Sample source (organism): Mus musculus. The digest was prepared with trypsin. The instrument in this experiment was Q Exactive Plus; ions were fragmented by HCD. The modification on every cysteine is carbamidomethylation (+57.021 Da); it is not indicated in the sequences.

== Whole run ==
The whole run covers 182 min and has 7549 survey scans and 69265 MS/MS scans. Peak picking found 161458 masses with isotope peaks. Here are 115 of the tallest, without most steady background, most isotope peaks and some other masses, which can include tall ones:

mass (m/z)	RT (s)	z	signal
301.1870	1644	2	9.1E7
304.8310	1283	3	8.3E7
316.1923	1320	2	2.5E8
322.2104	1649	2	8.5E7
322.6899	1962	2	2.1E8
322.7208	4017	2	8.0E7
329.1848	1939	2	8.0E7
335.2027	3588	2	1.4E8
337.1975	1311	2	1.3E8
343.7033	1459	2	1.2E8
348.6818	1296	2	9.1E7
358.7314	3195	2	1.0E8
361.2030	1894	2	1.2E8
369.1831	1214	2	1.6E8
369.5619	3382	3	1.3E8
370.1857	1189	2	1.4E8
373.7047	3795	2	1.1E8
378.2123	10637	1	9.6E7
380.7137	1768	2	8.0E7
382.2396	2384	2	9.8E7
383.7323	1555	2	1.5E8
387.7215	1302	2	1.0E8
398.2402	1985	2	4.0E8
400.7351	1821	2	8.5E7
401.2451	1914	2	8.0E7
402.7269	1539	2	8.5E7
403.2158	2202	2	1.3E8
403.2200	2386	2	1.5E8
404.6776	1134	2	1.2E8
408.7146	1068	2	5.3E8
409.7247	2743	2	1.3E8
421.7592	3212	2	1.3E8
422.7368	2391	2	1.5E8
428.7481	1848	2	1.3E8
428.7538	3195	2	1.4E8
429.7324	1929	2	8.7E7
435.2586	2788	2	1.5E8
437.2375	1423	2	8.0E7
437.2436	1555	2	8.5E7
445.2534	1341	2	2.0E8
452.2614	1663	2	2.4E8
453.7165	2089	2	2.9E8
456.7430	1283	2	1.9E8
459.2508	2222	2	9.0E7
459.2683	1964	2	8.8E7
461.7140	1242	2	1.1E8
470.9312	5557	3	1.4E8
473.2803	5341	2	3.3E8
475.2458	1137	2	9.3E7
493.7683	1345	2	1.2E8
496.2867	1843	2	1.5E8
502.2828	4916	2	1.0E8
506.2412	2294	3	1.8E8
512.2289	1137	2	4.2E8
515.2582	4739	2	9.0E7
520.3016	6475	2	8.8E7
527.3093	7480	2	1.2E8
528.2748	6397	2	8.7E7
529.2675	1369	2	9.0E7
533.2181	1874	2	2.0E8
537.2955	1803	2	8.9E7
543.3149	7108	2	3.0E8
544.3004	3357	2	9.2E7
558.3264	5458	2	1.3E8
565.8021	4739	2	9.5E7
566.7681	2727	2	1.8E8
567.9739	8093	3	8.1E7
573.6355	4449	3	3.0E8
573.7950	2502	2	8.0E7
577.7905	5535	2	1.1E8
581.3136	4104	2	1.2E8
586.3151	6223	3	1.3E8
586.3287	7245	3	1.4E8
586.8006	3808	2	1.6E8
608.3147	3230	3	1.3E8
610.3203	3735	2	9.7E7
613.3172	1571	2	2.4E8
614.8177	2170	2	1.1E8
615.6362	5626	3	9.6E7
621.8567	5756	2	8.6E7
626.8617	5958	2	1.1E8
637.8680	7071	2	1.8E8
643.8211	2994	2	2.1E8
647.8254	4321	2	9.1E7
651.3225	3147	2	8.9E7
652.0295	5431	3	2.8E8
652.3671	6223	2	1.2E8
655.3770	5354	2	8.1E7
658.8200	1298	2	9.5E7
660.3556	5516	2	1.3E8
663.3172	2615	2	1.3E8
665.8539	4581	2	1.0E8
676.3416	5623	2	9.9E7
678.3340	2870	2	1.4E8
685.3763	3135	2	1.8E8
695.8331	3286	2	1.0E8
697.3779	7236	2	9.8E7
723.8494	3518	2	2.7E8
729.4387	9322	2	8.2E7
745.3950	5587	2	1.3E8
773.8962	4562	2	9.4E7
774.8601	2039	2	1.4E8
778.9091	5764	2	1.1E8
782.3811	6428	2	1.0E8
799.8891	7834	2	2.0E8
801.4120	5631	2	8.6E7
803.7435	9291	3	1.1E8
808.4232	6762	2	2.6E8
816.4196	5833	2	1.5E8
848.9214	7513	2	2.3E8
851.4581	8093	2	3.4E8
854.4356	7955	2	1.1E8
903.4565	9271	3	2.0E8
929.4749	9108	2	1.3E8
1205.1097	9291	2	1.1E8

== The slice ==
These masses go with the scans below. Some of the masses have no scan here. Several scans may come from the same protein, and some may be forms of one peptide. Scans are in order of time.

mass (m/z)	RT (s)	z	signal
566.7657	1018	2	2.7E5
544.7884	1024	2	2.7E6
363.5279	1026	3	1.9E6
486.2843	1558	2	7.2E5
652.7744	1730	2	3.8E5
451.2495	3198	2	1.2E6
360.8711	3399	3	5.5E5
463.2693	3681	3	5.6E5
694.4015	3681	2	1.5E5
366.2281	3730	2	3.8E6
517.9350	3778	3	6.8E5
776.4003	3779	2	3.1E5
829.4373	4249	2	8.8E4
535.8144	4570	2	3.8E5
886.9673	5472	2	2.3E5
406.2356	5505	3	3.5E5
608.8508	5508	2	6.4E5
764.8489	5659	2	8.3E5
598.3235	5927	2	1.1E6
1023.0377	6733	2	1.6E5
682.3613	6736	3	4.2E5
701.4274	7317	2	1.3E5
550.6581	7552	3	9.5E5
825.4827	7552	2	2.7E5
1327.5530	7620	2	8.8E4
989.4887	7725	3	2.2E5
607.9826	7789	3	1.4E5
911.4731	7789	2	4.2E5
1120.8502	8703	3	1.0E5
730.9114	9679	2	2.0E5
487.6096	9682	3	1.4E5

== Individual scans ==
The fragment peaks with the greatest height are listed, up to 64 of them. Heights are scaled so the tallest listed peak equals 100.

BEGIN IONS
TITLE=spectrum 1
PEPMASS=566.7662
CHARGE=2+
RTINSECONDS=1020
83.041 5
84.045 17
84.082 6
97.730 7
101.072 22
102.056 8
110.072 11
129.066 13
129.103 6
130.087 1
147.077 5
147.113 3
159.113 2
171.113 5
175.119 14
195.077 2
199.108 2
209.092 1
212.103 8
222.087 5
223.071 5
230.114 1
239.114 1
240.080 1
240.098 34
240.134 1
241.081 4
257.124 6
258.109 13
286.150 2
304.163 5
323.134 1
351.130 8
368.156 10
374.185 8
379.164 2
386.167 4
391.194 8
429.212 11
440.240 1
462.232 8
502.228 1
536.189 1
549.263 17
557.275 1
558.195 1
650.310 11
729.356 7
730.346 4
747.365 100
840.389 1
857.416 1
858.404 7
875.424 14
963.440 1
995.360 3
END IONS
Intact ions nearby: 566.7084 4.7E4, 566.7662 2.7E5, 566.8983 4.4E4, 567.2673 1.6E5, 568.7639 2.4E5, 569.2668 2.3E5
Leading candidate: EQQPTSASER
Reliability: very high, 99%
Alternatives: n/a
Annotated peaks: {"Imm-E-H2O": 84.045, "Imm-Q": 101.072, "a_1+": 102.056, "internal PT-CO": 171.113, "y_1+": 175.119, "internal PT": 199.108, "a_2+": 230.114, "b_2-H2O+": 240.098, "b_2-NH3+": 241.081, "internal QQ": 257.124, "b_2+": 258.109, "y_2-H2O+": 286.150, "y_2+": 304.163, "b_3-H2O+": 368.156, "y_7++": 374.185, "b_3+": 386.167, "y_3+": 391.194, "y_8-H2O++": 429.212, "y_4+": 462.232, "y_5+": 549.263, "y_6+": 650.310, "y_7-H2O+": 729.356, "y_7-NH3+": 730.346, "y_7+": 747.365, "y_8-H2O+": 857.416, "y_8-NH3+": 858.404, "y_8+": 875.424}

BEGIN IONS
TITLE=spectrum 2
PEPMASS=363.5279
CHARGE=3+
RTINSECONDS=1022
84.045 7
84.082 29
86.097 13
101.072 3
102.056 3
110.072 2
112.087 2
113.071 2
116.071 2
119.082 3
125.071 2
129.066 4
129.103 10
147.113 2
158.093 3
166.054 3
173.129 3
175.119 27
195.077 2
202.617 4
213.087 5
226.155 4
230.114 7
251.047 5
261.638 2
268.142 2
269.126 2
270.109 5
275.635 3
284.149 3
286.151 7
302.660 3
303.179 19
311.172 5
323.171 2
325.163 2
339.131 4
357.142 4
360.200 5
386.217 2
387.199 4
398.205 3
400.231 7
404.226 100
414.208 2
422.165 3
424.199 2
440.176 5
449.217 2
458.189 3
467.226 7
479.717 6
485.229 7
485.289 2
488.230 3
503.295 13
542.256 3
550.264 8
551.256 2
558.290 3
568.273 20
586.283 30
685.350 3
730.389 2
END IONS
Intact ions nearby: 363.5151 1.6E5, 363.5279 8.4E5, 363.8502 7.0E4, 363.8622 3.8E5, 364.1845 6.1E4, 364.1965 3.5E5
Leading candidate: KPDGSTVTQR
Reliability: very high, 99%
Alternatives: n/a
Annotated peaks: {"Imm-Q-NH3": 84.045, "Imm-K-NH3": 84.082, "Imm-Q": 101.072, "Imm-R-NH3": 112.087, "y_1-NH3+": 158.093, "y_1+": 175.119, "y_3++": 202.617, "internal PD": 213.087, "b_2+": 226.155, "internal TQ": 230.114, "internal PDG": 270.109, "y_2-NH3+": 286.151, "y_2+": 303.179, "b_3-H2O+": 323.171, "internal PDGS": 357.142, "y_3-H2O+": 386.217, "y_3-NH3+": 387.199, "b_4+": 398.205, "y_3+": 404.226, "b_9-NH3++": 449.217, "internal PDGST": 458.189, "b_5-H2O+": 467.226, "y_4-H2O+": 485.289, "y_4+": 503.295, "a_6+": 558.290, "b_6-H2O+": 568.273, "b_6+": 586.283, "b_7+": 685.350, "y_7-H2O+": 730.389}

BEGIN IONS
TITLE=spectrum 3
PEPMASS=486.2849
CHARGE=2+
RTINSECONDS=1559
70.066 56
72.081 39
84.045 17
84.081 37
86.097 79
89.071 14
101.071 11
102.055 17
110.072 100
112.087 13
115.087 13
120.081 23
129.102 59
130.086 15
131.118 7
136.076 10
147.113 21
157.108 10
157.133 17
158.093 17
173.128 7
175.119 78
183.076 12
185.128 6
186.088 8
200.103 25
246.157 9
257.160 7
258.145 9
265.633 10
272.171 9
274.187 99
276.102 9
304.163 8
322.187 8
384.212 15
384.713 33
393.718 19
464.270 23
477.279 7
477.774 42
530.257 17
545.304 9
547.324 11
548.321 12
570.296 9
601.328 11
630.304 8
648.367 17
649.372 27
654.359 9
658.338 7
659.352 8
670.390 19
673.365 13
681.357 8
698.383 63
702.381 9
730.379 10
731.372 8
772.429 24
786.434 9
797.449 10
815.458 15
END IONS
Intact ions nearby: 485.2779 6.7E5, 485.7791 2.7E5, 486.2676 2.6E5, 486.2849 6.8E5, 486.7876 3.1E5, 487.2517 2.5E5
Leading candidate: RLTPTEVR
Reliability: very high, 99%
Alternatives: n/a
Annotated peaks: {"Imm-P": 70.066, "Imm-V": 72.081, "Imm-E-H2O": 84.045, "Imm-L/I": 86.097, "Imm-E": 102.055, "Imm-R-NH3": 112.087, "y_1-H2O+": 157.108, "y_1-NH3+": 158.093, "y_1+": 175.119, "y_2-NH3+": 257.160, "y_2+": 274.187, "p-H2O++": 477.279, "p-NH3++": 477.774, "y_5+": 601.328, "a_6+": 670.390, "b_6-NH3+": 681.357, "b_6+": 698.383, "y_6+": 702.381, "b_7+": 797.449, "y_7+": 815.458}

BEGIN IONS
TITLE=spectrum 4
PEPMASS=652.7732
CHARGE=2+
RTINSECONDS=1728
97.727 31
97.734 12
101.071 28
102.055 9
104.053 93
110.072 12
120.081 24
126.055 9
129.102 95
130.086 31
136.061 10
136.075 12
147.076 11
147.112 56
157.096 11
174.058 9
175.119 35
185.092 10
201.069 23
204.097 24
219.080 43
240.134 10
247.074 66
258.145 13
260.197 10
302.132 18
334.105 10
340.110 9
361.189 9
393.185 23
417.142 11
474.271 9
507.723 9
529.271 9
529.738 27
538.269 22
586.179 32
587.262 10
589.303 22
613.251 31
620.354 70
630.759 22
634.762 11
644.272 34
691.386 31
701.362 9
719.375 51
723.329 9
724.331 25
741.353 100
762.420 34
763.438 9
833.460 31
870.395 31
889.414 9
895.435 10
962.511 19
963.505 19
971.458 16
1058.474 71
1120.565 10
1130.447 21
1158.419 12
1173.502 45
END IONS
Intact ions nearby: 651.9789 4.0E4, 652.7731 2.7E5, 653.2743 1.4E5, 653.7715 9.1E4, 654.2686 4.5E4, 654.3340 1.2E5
Leading candidate: MDSTEPPYSQK, carrying a sodium ion in place of a proton (+21.982 Da) at an undetermined site
Reliability: high, 90%
Alternatives: n/a
Annotated peaks: {"Imm-Q": 101.071, "Imm-M": 104.053, "y_1-H2O+": 129.102, "y_1-NH3+": 130.086, "Imm-Y": 136.075, "y_1+": 147.112, "a_2+": 219.080, "b_2+": 247.074, "y_2-NH3+": 258.145, "b_3+": 334.105, "internal STE[+21.9819]": 340.110, "b_4-H2O+": 417.142, "y_9++": 529.738, "b_5+": 586.179, "y_10++": 587.262, "p-NH3++": 644.272, "y_6-H2O+": 701.362, "y_6+": 719.375, "y_7+": 870.395, "y_8+": 971.458, "y_9+": 1058.474, "a_10+": 1130.447, "b_10+": 1158.419, "y_10+": 1173.502}

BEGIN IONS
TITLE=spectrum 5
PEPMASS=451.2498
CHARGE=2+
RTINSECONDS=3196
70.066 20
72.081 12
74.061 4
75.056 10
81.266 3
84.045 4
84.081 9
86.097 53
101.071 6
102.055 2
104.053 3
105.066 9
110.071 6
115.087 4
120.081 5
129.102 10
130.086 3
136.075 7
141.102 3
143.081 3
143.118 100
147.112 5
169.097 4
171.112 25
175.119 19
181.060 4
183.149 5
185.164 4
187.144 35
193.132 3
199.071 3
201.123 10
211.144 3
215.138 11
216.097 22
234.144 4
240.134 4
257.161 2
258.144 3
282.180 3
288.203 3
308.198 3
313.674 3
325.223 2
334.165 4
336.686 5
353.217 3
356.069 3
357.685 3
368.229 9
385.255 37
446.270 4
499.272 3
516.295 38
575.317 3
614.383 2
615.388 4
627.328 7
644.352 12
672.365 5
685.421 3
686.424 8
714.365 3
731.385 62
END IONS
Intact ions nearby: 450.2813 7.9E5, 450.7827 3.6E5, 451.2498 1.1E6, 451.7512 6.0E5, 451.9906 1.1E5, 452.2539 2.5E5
Leading candidate: GISQMPLR
Reliability: very high, 99%
Alternatives: n/a
Annotated peaks: {"Imm-P": 70.066, "Imm-Q-NH3": 84.045, "Imm-L/I": 86.097, "Imm-Q": 101.071, "Imm-M": 104.053, "a_2+": 143.118, "b_2+": 171.112, "y_1+": 175.119, "internal PL-CO": 183.149, "internal IS": 201.123, "internal PL": 211.144, "internal SQ": 216.097, "b_3-H2O+": 240.134, "b_3+": 258.144, "y_2+": 288.203, "y_6-NH3++": 357.685, "y_3-NH3+": 368.229, "y_3+": 385.255, "y_4-NH3+": 499.272, "y_4+": 516.295, "y_5-NH3+": 627.328, "y_5+": 644.352, "y_6-NH3+": 714.365, "y_6+": 731.385}

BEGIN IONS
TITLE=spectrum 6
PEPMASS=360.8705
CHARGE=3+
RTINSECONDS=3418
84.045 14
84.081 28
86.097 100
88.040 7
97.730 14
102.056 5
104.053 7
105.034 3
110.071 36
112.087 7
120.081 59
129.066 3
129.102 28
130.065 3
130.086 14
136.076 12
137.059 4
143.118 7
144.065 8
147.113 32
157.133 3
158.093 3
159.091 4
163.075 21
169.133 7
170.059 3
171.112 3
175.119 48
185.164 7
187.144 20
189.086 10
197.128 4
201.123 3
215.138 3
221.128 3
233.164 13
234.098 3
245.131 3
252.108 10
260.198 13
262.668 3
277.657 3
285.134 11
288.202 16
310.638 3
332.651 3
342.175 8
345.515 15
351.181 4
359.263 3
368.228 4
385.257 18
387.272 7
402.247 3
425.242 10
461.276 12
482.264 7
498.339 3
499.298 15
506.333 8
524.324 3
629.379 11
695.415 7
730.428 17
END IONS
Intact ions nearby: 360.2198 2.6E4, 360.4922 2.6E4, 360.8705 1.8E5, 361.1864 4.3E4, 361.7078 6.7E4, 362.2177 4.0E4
Leading candidate: VGGHTMLPIR
Reliability: high, 90%
Alternatives: n/a
Annotated peaks: {"Imm-L/I": 86.097, "Imm-M": 104.053, "Imm-H": 110.071, "Imm-R-NH3": 112.087, "a_2+": 129.102, "y_1-NH3+": 158.093, "y_1+": 175.119, "internal ML": 245.131, "internal GGH": 252.108, "y_2+": 288.202, "b_4+": 351.181, "y_3-NH3+": 368.228, "y_3+": 385.257, "y_7-H2O++": 425.242, "y_9-H2O++": 482.264, "y_4+": 498.339, "y_5+": 629.379, "y_6+": 730.428}

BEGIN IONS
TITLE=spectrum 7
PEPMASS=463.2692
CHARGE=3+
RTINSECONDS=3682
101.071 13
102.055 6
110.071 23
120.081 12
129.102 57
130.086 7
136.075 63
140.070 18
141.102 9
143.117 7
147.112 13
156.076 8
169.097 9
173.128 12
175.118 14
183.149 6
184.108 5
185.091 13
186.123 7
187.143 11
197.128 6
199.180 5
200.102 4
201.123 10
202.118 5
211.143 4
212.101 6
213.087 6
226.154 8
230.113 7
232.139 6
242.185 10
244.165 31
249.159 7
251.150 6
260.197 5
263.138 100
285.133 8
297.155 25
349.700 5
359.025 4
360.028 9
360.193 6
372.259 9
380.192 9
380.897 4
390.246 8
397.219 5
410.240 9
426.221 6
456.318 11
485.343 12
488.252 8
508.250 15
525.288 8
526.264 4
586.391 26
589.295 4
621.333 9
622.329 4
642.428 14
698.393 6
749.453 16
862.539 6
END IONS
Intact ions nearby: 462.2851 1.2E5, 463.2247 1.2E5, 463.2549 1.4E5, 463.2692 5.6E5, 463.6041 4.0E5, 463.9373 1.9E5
Leading candidate: QTPAQLYTLKPK
Reliability: very high, 99%
Alternatives: n/a
Annotated peaks: {"a_1+": 101.071, "y_1-H2O+": 129.102, "y_1-NH3+": 130.086, "Imm-Y": 136.075, "y_1+": 147.112, "a_2+": 202.118, "b_2-H2O+": 212.101, "b_2-NH3+": 213.087, "y_2-H2O+": 226.154, "b_2+": 230.113, "y_2+": 244.165, "internal PAQ": 297.155, "y_3+": 372.259, "b_4-H2O+": 380.192, "internal PAQL": 410.240, "y_4+": 485.343, "b_5-H2O+": 508.250, "b_5+": 526.264, "y_5+": 586.391, "b_6-H2O+": 621.333, "y_6+": 749.453, "y_7+": 862.539}

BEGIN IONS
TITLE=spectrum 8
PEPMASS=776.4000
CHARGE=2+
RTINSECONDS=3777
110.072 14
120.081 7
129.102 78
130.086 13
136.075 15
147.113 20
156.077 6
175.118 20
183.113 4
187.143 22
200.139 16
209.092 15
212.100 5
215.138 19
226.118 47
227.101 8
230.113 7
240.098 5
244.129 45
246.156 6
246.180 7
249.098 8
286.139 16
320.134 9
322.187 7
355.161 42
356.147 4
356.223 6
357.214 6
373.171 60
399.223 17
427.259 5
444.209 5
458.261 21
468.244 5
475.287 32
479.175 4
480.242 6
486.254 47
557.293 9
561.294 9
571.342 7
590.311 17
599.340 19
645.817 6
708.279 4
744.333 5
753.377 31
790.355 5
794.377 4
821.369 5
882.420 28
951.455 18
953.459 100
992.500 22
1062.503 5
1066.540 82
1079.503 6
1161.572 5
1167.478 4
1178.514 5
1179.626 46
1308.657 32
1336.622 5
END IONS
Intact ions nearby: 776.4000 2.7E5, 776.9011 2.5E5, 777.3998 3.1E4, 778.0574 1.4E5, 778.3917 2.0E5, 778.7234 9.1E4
Leading candidate: DKEIIAEYDTQVK
Reliability: very high, 99%
Alternatives: n/a
Annotated peaks: {"y_1-H2O+": 129.102, "y_1-NH3+": 130.086, "Imm-Y": 136.075, "y_1+": 147.113, "internal TQ-H2O": 212.100, "b_2-H2O+": 226.118, "b_2-NH3+": 227.101, "internal TQ": 230.113, "b_2+": 244.129, "y_2+": 246.180, "b_3-H2O+": 355.161, "b_3-NH3+": 356.147, "y_3-NH3+": 357.214, "b_3+": 373.171, "internal DTQV": 444.209, "y_4-NH3+": 458.261, "b_4-H2O+": 468.244, "y_4+": 475.287, "internal AEYD": 479.175, "b_4+": 486.254, "a_5+": 571.342, "y_5+": 590.311, "b_5+": 599.340, "y_6+": 753.377, "y_7+": 882.420, "y_8+": 953.459, "y_9+": 1066.540, "y_10+": 1179.626, "y_11+": 1308.657}

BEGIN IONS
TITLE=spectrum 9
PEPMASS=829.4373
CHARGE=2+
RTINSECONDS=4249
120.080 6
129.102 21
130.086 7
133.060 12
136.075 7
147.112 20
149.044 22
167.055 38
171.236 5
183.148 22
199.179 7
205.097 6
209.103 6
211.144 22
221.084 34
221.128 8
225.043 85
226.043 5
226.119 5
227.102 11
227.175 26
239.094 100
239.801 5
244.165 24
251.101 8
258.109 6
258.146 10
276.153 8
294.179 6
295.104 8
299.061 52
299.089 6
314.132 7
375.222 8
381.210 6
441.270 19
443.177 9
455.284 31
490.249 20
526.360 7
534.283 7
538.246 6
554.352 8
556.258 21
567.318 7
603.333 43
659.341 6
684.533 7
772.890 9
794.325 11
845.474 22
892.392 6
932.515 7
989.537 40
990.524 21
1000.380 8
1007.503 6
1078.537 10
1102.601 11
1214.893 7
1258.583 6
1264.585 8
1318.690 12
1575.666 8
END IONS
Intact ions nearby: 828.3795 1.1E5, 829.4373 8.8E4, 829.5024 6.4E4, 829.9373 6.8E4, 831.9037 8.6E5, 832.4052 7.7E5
Leading candidate: IPESELGSPTLTSAQK
Reliability: very high, 99%
Alternatives: n/a
Annotated peaks: {"y_1-H2O+": 129.102, "y_1-NH3+": 130.086, "y_1+": 147.112, "a_2+": 183.148, "b_2+": 211.144, "y_2-NH3+": 258.146, "internal PES": 314.132, "internal PESE": 443.177, "y_5+": 534.283, "b_5-H2O+": 538.246, "b_5+": 556.258, "y_15++": 772.890, "y_8+": 845.474, "y_9+": 932.515, "y_10+": 989.537, "y_11+": 1102.601, "y_13+": 1318.690}

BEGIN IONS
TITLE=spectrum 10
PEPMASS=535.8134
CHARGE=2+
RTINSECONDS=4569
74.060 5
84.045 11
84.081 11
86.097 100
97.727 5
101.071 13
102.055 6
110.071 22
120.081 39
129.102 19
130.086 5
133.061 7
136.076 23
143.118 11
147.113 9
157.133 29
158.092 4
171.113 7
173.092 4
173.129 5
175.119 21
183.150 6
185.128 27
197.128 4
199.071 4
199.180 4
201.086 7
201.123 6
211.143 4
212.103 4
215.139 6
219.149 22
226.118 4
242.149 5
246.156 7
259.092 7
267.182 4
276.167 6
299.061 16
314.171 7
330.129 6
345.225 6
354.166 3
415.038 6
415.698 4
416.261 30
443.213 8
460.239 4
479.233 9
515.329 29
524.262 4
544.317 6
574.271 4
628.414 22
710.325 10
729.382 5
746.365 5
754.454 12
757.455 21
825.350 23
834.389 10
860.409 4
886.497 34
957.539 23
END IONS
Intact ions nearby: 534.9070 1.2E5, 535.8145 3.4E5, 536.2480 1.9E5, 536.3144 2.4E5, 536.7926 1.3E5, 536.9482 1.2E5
Leading candidate: IAEELVAVAR
Reliability: very high, 99%
Alternatives: n/a
Annotated peaks: {"Imm-E-H2O": 84.045, "Imm-L/I": 86.097, "Imm-E": 102.055, "internal VA-CO": 143.118, "a_2+": 157.133, "y_1-NH3+": 158.092, "internal VA": 171.113, "internal AE-CO": 173.092, "y_1+": 175.119, "b_2+": 185.128, "internal AE": 201.086, "internal AVA": 242.149, "y_2+": 246.156, "internal EE": 259.092, "b_3+": 314.171, "internal AEE": 330.129, "y_3+": 345.225, "y_4+": 416.261, "b_4+": 443.213, "y_5+": 515.329, "y_6+": 628.414, "y_7+": 757.455, "y_8+": 886.497, "y_9+": 957.539}

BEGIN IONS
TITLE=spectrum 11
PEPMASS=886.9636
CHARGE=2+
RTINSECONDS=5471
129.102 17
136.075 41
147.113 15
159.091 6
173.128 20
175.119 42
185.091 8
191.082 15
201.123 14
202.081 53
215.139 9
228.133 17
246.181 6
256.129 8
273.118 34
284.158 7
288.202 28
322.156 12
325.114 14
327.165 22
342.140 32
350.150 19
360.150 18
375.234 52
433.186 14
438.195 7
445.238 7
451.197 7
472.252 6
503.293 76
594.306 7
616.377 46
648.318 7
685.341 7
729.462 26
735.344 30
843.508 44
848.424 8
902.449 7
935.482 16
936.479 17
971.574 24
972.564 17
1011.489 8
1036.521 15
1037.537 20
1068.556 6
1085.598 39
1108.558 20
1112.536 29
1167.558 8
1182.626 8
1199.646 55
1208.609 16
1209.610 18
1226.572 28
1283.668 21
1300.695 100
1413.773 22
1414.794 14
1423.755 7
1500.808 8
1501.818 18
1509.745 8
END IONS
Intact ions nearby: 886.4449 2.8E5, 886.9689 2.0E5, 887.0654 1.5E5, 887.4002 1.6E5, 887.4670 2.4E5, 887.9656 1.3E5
Leading candidate: SNASLTNNQNLIQSLR
Reliability: very high, 99%
Alternatives: n/a
Annotated peaks: {"internal SL-CO": 173.128, "y_1+": 175.119, "internal SL": 201.123, "b_2+": 202.081, "internal LT": 215.139, "internal NL": 228.133, "b_3+": 273.118, "y_2+": 288.202, "b_4-H2O+": 342.140, "b_4+": 360.150, "y_3+": 375.234, "y_4+": 503.293, "y_5+": 616.377, "y_6+": 729.462, "y_7+": 843.508, "y_9+": 1085.598, "y_10-NH3+": 1182.626, "y_10+": 1199.646, "y_11-NH3+": 1283.668, "y_11+": 1300.695, "y_12+": 1413.773, "y_13+": 1500.808}

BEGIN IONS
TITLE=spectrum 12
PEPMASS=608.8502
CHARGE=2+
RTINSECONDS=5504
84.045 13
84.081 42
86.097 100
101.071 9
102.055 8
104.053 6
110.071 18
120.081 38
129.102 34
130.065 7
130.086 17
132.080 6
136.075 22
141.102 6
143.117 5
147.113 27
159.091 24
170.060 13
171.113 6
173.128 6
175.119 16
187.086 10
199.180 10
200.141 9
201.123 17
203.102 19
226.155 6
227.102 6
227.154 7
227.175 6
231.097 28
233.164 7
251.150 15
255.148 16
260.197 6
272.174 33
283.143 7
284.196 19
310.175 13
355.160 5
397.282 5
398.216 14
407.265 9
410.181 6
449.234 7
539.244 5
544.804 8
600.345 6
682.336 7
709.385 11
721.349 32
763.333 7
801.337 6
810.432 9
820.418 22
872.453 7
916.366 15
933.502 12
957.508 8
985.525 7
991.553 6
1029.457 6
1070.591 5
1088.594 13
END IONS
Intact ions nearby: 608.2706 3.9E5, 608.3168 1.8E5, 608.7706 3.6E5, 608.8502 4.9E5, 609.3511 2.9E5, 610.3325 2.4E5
Leading candidate: KPEQIVDFLK
Reliability: very high, 99%
Alternatives: n/a
Annotated peaks: {"Imm-E-H2O": 84.045, "Imm-K-NH3": 84.081, "Imm-L/I": 86.097, "Imm-Q": 101.071, "Imm-E": 102.055, "Imm-F": 120.081, "y_1-H2O+": 129.102, "y_1-NH3+": 130.086, "y_1+": 147.113, "b_2+": 226.155, "y_2+": 260.197, "internal PEQ": 355.160, "y_3+": 407.265, "y_9++": 544.804, "p-NH3++": 600.345, "internal PEQIVD": 682.336, "b_7+": 810.432, "b_8+": 957.508, "y_8+": 991.553, "b_9+": 1070.591, "y_9+": 1088.594}

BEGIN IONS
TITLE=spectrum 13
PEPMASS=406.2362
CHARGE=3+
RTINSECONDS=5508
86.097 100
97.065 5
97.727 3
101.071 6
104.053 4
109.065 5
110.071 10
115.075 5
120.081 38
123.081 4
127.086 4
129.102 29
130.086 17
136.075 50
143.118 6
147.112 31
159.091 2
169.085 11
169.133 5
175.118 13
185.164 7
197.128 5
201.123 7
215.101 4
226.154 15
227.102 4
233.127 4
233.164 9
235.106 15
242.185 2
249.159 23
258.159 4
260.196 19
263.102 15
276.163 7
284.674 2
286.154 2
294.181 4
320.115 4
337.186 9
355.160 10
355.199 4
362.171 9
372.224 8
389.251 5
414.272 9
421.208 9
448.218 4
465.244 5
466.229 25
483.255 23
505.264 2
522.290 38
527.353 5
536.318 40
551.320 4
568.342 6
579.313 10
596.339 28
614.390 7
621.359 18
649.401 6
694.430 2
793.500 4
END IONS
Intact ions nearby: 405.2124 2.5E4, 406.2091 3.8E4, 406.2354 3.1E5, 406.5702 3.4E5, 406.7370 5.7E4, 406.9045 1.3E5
The same neutral mass as scan 12, at another charge and at about the same time. Recurring here: scan 12's b_2+, y_1+ and y_2+.
Leading candidate: KPEQIVDFLK
Reliability: very high, 99%
Alternatives: n/a
Annotated peaks: {"Imm-L/I": 86.097, "Imm-Q": 101.071, "Imm-F": 120.081, "y_1-H2O+": 129.102, "y_1-NH3+": 130.086, "y_1+": 147.112, "internal VD": 215.101, "b_2+": 226.154, "internal PE": 227.102, "b_4-H2O++": 233.127, "internal DF-CO": 235.106, "y_2-H2O+": 242.185, "y_2+": 260.196, "internal DF": 263.102, "b_3-H2O+": 337.186, "internal PEQ": 355.160, "b_3+": 355.199, "internal VDF": 362.171, "y_3-H2O+": 389.251, "b_4-H2O+": 465.244, "b_4-NH3+": 466.229, "b_4+": 483.255, "y_4-NH3+": 505.264, "y_4+": 522.290, "a_5+": 568.342, "b_5-NH3+": 579.313, "b_5+": 596.339, "y_5+": 621.359}

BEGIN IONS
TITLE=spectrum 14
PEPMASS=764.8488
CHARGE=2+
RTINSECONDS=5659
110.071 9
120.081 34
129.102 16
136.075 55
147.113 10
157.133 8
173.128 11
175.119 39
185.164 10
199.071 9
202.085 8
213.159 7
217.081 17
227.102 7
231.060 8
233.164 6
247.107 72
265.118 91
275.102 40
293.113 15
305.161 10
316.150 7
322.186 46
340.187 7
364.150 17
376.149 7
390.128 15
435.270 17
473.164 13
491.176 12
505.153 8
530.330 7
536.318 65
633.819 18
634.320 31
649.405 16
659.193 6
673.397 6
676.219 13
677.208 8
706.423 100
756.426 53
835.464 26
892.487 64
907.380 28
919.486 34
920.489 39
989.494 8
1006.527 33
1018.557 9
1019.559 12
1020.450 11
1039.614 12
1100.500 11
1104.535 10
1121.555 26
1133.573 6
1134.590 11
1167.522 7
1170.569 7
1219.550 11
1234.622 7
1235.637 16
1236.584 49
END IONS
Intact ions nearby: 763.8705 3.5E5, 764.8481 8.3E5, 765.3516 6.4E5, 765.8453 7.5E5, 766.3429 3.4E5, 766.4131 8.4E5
Leading candidate: EYDDNGEGITIFR
Reliability: very high, 99%
Alternatives: n/a
Annotated peaks: {"Imm-F": 120.081, "Imm-Y": 136.075, "y_1+": 175.119, "internal DD": 231.060, "a_2+": 265.118, "b_2-H2O+": 275.102, "b_2+": 293.113, "y_2-NH3+": 305.161, "y_2+": 322.186, "b_3-H2O+": 390.128, "y_3+": 435.270, "b_4-H2O+": 505.153, "y_4+": 536.318, "y_5+": 649.405, "b_6-H2O+": 676.219, "b_6-NH3+": 677.208, "y_6+": 706.423, "y_7+": 835.464, "y_8+": 892.487, "y_9-NH3+": 989.494, "y_9+": 1006.527, "y_10-NH3+": 1104.535, "y_10+": 1121.555, "y_11-NH3+": 1219.550, "y_11+": 1236.584}

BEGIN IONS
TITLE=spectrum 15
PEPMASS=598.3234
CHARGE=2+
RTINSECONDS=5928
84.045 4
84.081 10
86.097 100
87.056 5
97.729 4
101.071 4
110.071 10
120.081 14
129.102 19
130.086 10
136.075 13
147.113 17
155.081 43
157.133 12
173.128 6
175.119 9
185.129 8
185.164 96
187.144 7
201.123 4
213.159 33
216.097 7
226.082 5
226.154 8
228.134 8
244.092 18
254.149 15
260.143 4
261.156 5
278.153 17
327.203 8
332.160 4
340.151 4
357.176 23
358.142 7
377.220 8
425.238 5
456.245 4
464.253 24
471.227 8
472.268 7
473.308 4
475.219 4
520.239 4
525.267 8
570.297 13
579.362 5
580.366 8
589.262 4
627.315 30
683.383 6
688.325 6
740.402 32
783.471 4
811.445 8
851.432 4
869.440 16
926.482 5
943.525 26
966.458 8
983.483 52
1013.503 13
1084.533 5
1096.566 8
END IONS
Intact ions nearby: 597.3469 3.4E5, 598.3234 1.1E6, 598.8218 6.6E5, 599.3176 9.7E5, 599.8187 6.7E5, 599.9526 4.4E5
Leading candidate: VLNELYSVMK
Reliability: very high, 99%
Alternatives: n/a
Annotated peaks: {"Imm-E-H2O": 84.045, "Imm-K-NH3": 84.081, "Imm-L/I": 86.097, "Imm-N": 87.056, "y_1-H2O+": 129.102, "y_1-NH3+": 130.086, "Imm-Y": 136.075, "y_1+": 147.113, "a_2+": 185.164, "b_2+": 213.159, "internal NE-CO": 216.097, "internal NE-H2O": 226.082, "internal LN": 228.134, "internal NE": 244.092, "y_2-H2O+": 260.143, "y_2+": 278.153, "b_3+": 327.203, "internal LNE": 357.176, "y_3+": 377.220, "b_4+": 456.245, "y_4+": 464.253, "internal NELY": 520.239, "y_5+": 627.315, "y_6+": 740.402, "y_7-H2O+": 851.432, "y_7+": 869.440, "y_8-NH3+": 966.458, "y_8+": 983.483, "y_9+": 1096.566}
Probably co-isolated: LASDAGIFFTR, charge 2, m/z 599.32; its peaks: y_1+ 175.119, b_2+ 185.129, y_5+ 683.383, y_7+ 811.445, y_9+ 1013.503, y_10+ 1084.533

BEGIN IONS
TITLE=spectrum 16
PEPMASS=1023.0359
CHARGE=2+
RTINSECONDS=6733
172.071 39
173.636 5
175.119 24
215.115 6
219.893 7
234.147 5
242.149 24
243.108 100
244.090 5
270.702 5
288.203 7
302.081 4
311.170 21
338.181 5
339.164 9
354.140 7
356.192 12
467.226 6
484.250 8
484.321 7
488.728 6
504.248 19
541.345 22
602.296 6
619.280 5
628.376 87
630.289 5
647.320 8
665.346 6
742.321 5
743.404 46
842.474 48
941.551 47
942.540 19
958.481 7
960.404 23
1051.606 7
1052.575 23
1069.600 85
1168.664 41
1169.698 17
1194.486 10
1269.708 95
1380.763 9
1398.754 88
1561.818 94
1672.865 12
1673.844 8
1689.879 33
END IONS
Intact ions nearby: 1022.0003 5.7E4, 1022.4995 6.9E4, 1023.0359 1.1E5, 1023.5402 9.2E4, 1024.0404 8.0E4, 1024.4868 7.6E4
Leading candidate: GNALQYETVQVVDSGPVLR
Reliability: very high, 99%
Alternatives: n/a
Annotated peaks: {"b_2+": 172.071, "y_1+": 175.119, "a_3+": 215.115, "internal LQ": 242.149, "b_3+": 243.108, "y_2+": 288.203, "b_4-H2O+": 338.181, "b_4-NH3+": 339.164, "b_4+": 356.192, "b_5-NH3+": 467.226, "b_5+": 484.250, "y_4+": 484.321, "y_5+": 541.345, "y_6+": 628.376, "b_6-NH3+": 630.289, "b_6+": 647.320, "y_7+": 743.404, "y_8+": 842.474, "y_10-NH3+": 1052.575, "y_10+": 1069.600, "y_11+": 1168.664, "y_12+": 1269.708, "y_13+": 1398.754, "y_14+": 1561.818, "y_15-NH3+": 1672.865, "y_15+": 1689.879}

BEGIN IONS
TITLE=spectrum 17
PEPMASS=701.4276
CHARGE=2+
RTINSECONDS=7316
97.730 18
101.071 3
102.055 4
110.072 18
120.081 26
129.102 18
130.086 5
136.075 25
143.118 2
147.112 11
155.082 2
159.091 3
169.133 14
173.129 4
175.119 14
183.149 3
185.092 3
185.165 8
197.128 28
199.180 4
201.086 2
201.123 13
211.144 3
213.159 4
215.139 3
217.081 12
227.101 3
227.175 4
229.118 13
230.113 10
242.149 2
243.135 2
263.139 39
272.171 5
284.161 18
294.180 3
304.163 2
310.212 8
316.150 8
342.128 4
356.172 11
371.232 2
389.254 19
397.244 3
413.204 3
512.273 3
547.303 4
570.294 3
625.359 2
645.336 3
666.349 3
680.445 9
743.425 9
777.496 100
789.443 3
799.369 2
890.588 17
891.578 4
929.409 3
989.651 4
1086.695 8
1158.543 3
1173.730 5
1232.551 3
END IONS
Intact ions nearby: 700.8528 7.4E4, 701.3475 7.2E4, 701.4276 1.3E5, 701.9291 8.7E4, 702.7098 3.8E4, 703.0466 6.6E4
Leading candidate: VESPVLPPVLVPR
Reliability: very high, 99%
Alternatives: n/a
Annotated peaks: {"Imm-E": 102.055, "y_1+": 175.119, "a_2+": 201.123, "b_2+": 229.118, "y_2+": 272.171, "internal SPV": 284.161, "internal PPV": 294.180, "internal PVL": 310.212, "b_3+": 316.150, "y_7++": 389.254, "internal SPVL": 397.244, "b_4+": 413.204, "b_5+": 512.273, "b_6+": 625.359, "y_6+": 680.445, "y_7+": 777.496, "y_8+": 890.588, "y_9+": 989.651, "y_10+": 1086.695, "y_11+": 1173.730}

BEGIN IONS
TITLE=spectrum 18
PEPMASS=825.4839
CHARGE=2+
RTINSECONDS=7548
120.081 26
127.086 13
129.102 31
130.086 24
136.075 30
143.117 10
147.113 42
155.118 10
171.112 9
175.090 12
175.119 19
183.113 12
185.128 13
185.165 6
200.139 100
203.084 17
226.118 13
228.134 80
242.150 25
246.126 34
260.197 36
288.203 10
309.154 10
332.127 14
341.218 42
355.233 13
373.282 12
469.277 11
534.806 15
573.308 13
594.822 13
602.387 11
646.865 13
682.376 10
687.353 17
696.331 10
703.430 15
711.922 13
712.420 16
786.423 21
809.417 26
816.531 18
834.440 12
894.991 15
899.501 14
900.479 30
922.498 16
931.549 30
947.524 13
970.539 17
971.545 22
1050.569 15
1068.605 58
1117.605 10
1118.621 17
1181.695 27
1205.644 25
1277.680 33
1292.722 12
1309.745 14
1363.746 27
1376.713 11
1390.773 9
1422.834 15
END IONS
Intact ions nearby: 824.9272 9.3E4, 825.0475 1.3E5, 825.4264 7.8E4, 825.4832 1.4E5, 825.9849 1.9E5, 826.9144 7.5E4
Leading candidate: NILQLHDLTTGALLK
Reliability: very high, 99%
Alternatives: n/a
Annotated peaks: {"y_1-H2O+": 129.102, "y_1-NH3+": 130.086, "y_1+": 147.113, "internal AL": 185.128, "a_2+": 200.139, "b_2+": 228.134, "internal LQ": 242.150, "y_2+": 260.197, "b_3+": 341.218, "internal ILQ": 355.233, "y_3+": 373.282, "b_4+": 469.277, "y_10++": 534.806, "b_11-H2O++": 594.822, "y_6+": 602.387, "y_12-NH3++": 646.865, "y_7+": 703.430, "y_13++": 711.922, "y_13++ 13C": 712.420, "b_7+": 834.440, "y_9+": 931.549, "b_8+": 947.524, "y_10+": 1068.605, "y_11+": 1181.695, "b_12+": 1277.680, "y_12-NH3+": 1292.722, "y_12+": 1309.745, "b_13+": 1390.773, "y_13+": 1422.834}

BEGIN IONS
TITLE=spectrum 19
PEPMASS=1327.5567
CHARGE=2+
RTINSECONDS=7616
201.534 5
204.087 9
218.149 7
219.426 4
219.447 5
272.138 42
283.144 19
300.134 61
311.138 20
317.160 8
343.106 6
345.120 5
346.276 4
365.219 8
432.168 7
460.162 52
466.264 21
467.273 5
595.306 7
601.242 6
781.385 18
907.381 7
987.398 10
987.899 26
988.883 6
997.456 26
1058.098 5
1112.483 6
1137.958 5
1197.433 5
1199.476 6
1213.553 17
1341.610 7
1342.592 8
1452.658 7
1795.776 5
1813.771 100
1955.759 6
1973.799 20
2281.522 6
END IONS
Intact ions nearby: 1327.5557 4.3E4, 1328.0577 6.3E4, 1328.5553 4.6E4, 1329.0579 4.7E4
Leading candidate: no reliable match

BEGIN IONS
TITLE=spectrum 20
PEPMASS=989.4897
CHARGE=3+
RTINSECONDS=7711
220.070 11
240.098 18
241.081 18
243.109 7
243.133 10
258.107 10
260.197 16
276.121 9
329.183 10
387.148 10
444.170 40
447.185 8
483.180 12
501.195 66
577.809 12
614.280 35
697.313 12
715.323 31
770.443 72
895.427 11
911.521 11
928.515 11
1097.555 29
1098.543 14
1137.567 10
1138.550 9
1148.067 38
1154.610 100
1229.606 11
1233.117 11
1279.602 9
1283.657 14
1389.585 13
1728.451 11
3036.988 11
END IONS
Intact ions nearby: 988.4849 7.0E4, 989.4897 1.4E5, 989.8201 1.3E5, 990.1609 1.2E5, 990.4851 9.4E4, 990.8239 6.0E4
Leading candidate: [+42.0106]-SEQGGLTPTILEEGQTEPESAPENGILK
Reliability: high, 90%
Alternatives: n/a
Annotated peaks: {"internal EQ-H2O": 240.098, "b_2-H2O+": 241.081, "internal QGG": 243.109, "internal LE": 243.133, "internal EQ": 258.107, "y_2+": 260.197, "internal GGLT": 329.183, "b_3+": 387.148, "b_4+": 444.170, "b_5-H2O+": 483.180, "b_5+": 501.195, "y_11++": 577.809, "b_6+": 614.280, "b_7-H2O+": 697.313, "b_7+": 715.323, "y_7+": 770.443, "b_9-H2O+": 895.427, "y_9+": 928.515, "y_11+": 1154.610, "y_12+": 1283.657}

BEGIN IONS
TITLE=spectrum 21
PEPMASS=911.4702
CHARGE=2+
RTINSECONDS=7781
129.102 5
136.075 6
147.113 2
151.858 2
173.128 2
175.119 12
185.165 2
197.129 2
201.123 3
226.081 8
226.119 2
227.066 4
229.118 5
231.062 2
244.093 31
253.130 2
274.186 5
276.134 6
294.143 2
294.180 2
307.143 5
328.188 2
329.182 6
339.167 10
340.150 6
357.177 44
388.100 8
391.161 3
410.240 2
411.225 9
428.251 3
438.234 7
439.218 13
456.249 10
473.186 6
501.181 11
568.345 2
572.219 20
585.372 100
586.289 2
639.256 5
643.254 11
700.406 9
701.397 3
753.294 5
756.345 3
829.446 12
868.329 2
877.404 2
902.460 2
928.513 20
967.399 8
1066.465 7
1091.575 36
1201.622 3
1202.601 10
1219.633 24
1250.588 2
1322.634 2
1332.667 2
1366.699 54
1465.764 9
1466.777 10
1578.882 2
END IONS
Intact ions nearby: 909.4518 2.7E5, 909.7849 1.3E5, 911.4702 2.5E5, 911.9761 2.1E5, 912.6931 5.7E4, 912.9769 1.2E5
Leading candidate: QDLVFQYVEDPTIVR
Reliability: very high, 99%
Alternatives: n/a
Annotated peaks: {"Imm-Y": 136.075, "y_1+": 175.119, "internal DL-CO": 201.123, "b_2-H2O+": 226.081, "b_2-NH3+": 227.066, "internal DL": 229.118, "b_2+": 244.093, "y_2+": 274.186, "internal FQ": 276.134, "internal DLV": 328.188, "a_3+": 329.182, "b_3-H2O+": 339.167, "b_3-NH3+": 340.150, "b_3+": 357.177, "a_4+": 428.251, "b_4-H2O+": 438.234, "b_4-NH3+": 439.218, "b_4+": 456.249, "y_5-NH3+": 568.345, "y_5+": 585.372, "b_5-NH3+": 586.289, "y_6+": 700.406, "y_7+": 829.446, "b_7-NH3+": 877.404, "p-H2O++": 902.460, "y_8+": 928.513, "y_9+": 1091.575, "y_10-H2O+": 1201.622, "y_10-NH3+": 1202.601, "y_10+": 1219.633, "y_11+": 1366.699, "y_12+": 1465.764, "y_12+ 13C": 1466.777}

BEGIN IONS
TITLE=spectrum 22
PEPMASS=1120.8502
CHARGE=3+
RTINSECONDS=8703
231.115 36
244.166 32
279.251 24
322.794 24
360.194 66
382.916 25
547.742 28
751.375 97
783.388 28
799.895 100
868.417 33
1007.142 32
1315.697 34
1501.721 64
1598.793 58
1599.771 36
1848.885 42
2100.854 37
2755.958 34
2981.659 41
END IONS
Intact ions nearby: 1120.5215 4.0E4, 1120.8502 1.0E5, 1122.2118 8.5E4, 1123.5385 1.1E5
Leading candidate: LDVDAYCPGDVEQELGPPPSVDEAANTLMTR isolated at M+1
Reliability: low, 55%
Alternatives: another sequence or form (low, 45%)
Annotated peaks: {"y_14++": 751.375, "y_15++": 799.895, "y_14+": 1501.721, "y_15+": 1598.793}

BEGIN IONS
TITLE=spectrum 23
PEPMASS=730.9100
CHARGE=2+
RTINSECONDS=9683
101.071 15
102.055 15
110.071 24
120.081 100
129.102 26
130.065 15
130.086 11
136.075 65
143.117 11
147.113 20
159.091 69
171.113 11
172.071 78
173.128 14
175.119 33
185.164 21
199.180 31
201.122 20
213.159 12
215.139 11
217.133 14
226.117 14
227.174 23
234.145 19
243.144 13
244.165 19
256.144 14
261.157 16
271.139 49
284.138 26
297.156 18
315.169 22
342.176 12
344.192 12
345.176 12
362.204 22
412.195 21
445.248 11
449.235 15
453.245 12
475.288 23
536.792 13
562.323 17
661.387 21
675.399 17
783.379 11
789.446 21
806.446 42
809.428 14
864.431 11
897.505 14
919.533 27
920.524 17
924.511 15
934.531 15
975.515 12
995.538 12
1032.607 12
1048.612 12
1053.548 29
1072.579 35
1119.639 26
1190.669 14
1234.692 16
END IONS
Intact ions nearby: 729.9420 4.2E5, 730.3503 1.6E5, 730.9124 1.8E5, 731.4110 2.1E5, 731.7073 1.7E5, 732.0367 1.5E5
Leading candidate: GNVASLIMTVLQSK
Reliability: very high, 99%
Alternatives: n/a
Annotated peaks: {"Imm-Q": 101.071, "y_1-H2O+": 129.102, "y_1-NH3+": 130.086, "y_1+": 147.113, "b_2+": 172.071, "y_2+": 234.145, "a_3+": 243.144, "b_3+": 271.139, "b_4+": 342.176, "y_3-H2O+": 344.192, "y_3-NH3+": 345.176, "y_3+": 362.204, "internal SLIM": 445.248, "y_4+": 475.288, "y_6+": 675.399, "y_7+": 806.446, "y_8+": 919.533, "y_9+": 1032.607, "y_10+": 1119.639, "y_11+": 1190.669}

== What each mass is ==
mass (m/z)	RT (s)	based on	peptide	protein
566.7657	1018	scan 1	EQQPTSASER	Tpr
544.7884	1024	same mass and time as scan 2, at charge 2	KPDGSTVTQR	Pdxk
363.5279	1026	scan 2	KPDGSTVTQR	Pdxk
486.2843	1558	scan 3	RLTPTEVR	Psma2
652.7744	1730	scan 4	MDSTEPPYSQK and a sodium ion in place of a proton (+21.982 Da), position not fixed by the fragments	Eef1a1
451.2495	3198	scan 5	GISQMPLR	Atic
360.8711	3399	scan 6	VGGHTMLPIR	Ntrk2 (or a close relative)
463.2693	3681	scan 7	QTPAQLYTLKPK	Atic
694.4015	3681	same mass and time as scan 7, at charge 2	QTPAQLYTLKPK	Atic
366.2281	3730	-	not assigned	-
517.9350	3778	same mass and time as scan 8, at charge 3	DKEIIAEYDTQVK	Srgap2
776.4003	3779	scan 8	DKEIIAEYDTQVK	Srgap2
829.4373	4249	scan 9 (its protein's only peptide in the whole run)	IPESELGSPTLTSAQK	Tanc2 (rests on one peptide)
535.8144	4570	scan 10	IAEELVAVAR	Ppm1f
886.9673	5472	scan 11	SNASLTNNQNLIQSLR	Tpr
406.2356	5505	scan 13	KPEQIVDFLK	Ppp6r3
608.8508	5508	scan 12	KPEQIVDFLK	Ppp6r3
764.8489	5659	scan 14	EYDDNGEGITIFR	Pdia3
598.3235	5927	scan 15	VLNELYSVMK	Srgap2
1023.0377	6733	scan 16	GNALQYETVQVVDSGPVLR	Plxna4
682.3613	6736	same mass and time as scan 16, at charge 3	GNALQYETVQVVDSGPVLR	Plxna4
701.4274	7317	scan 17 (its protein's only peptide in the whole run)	VESPVLPPVLVPR	Smad5 (or a close relative) (rests on one peptide)
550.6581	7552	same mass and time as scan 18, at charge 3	NILQLHDLTTGALLK	Prep
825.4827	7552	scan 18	NILQLHDLTTGALLK	Prep
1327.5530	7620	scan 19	not assigned	-
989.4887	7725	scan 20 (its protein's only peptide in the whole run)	[+42.0106]-SEQGGLTPTILEEGQTEPESAPENGILK	Arpp21 (rests on one peptide)
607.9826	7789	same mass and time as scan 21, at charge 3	QDLVFQYVEDPTIVR	Plxna4
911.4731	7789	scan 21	QDLVFQYVEDPTIVR	Plxna4
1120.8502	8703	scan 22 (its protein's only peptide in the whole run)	LDVDAYCPGDVEQELGPPPSVDEAANTLMTR isolated at M+1 (uncertain)	Tanc2, if the peptide is right (rests on one peptide)
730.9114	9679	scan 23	GNVASLIMTVLQSK	Plxna4
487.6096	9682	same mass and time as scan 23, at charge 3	GNVASLIMTVLQSK	Plxna4

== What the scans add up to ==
- Scans 1 and 11: 2 peptides of Nucleoprotein TPR (Tpr, F6ZDS4). These scans cover residues 1459-1474 and 2124-2133 of its 2431 residues.
- Scans 5 and 7: 2 peptides of Bifunctional purine biosynthesis protein ATIC (Atic, Q9CWJ9). These scans cover residues 200-207 and 214-225 of its 592 residues.
- Scans 8 and 15: 2 peptides of SLIT-ROBO Rho GTPase-activating protein 2 (Srgap2, Q91Z67). These scans cover residues 10-22 and 156-165 of its 1071 residues.
- Scans 16, 21 and 23: 3 peptides of Plexin-A4 (Plxna4, Q80UG2). These scans cover residues 464-482, 1029-1043 and 1383-1396 of its 1893 residues.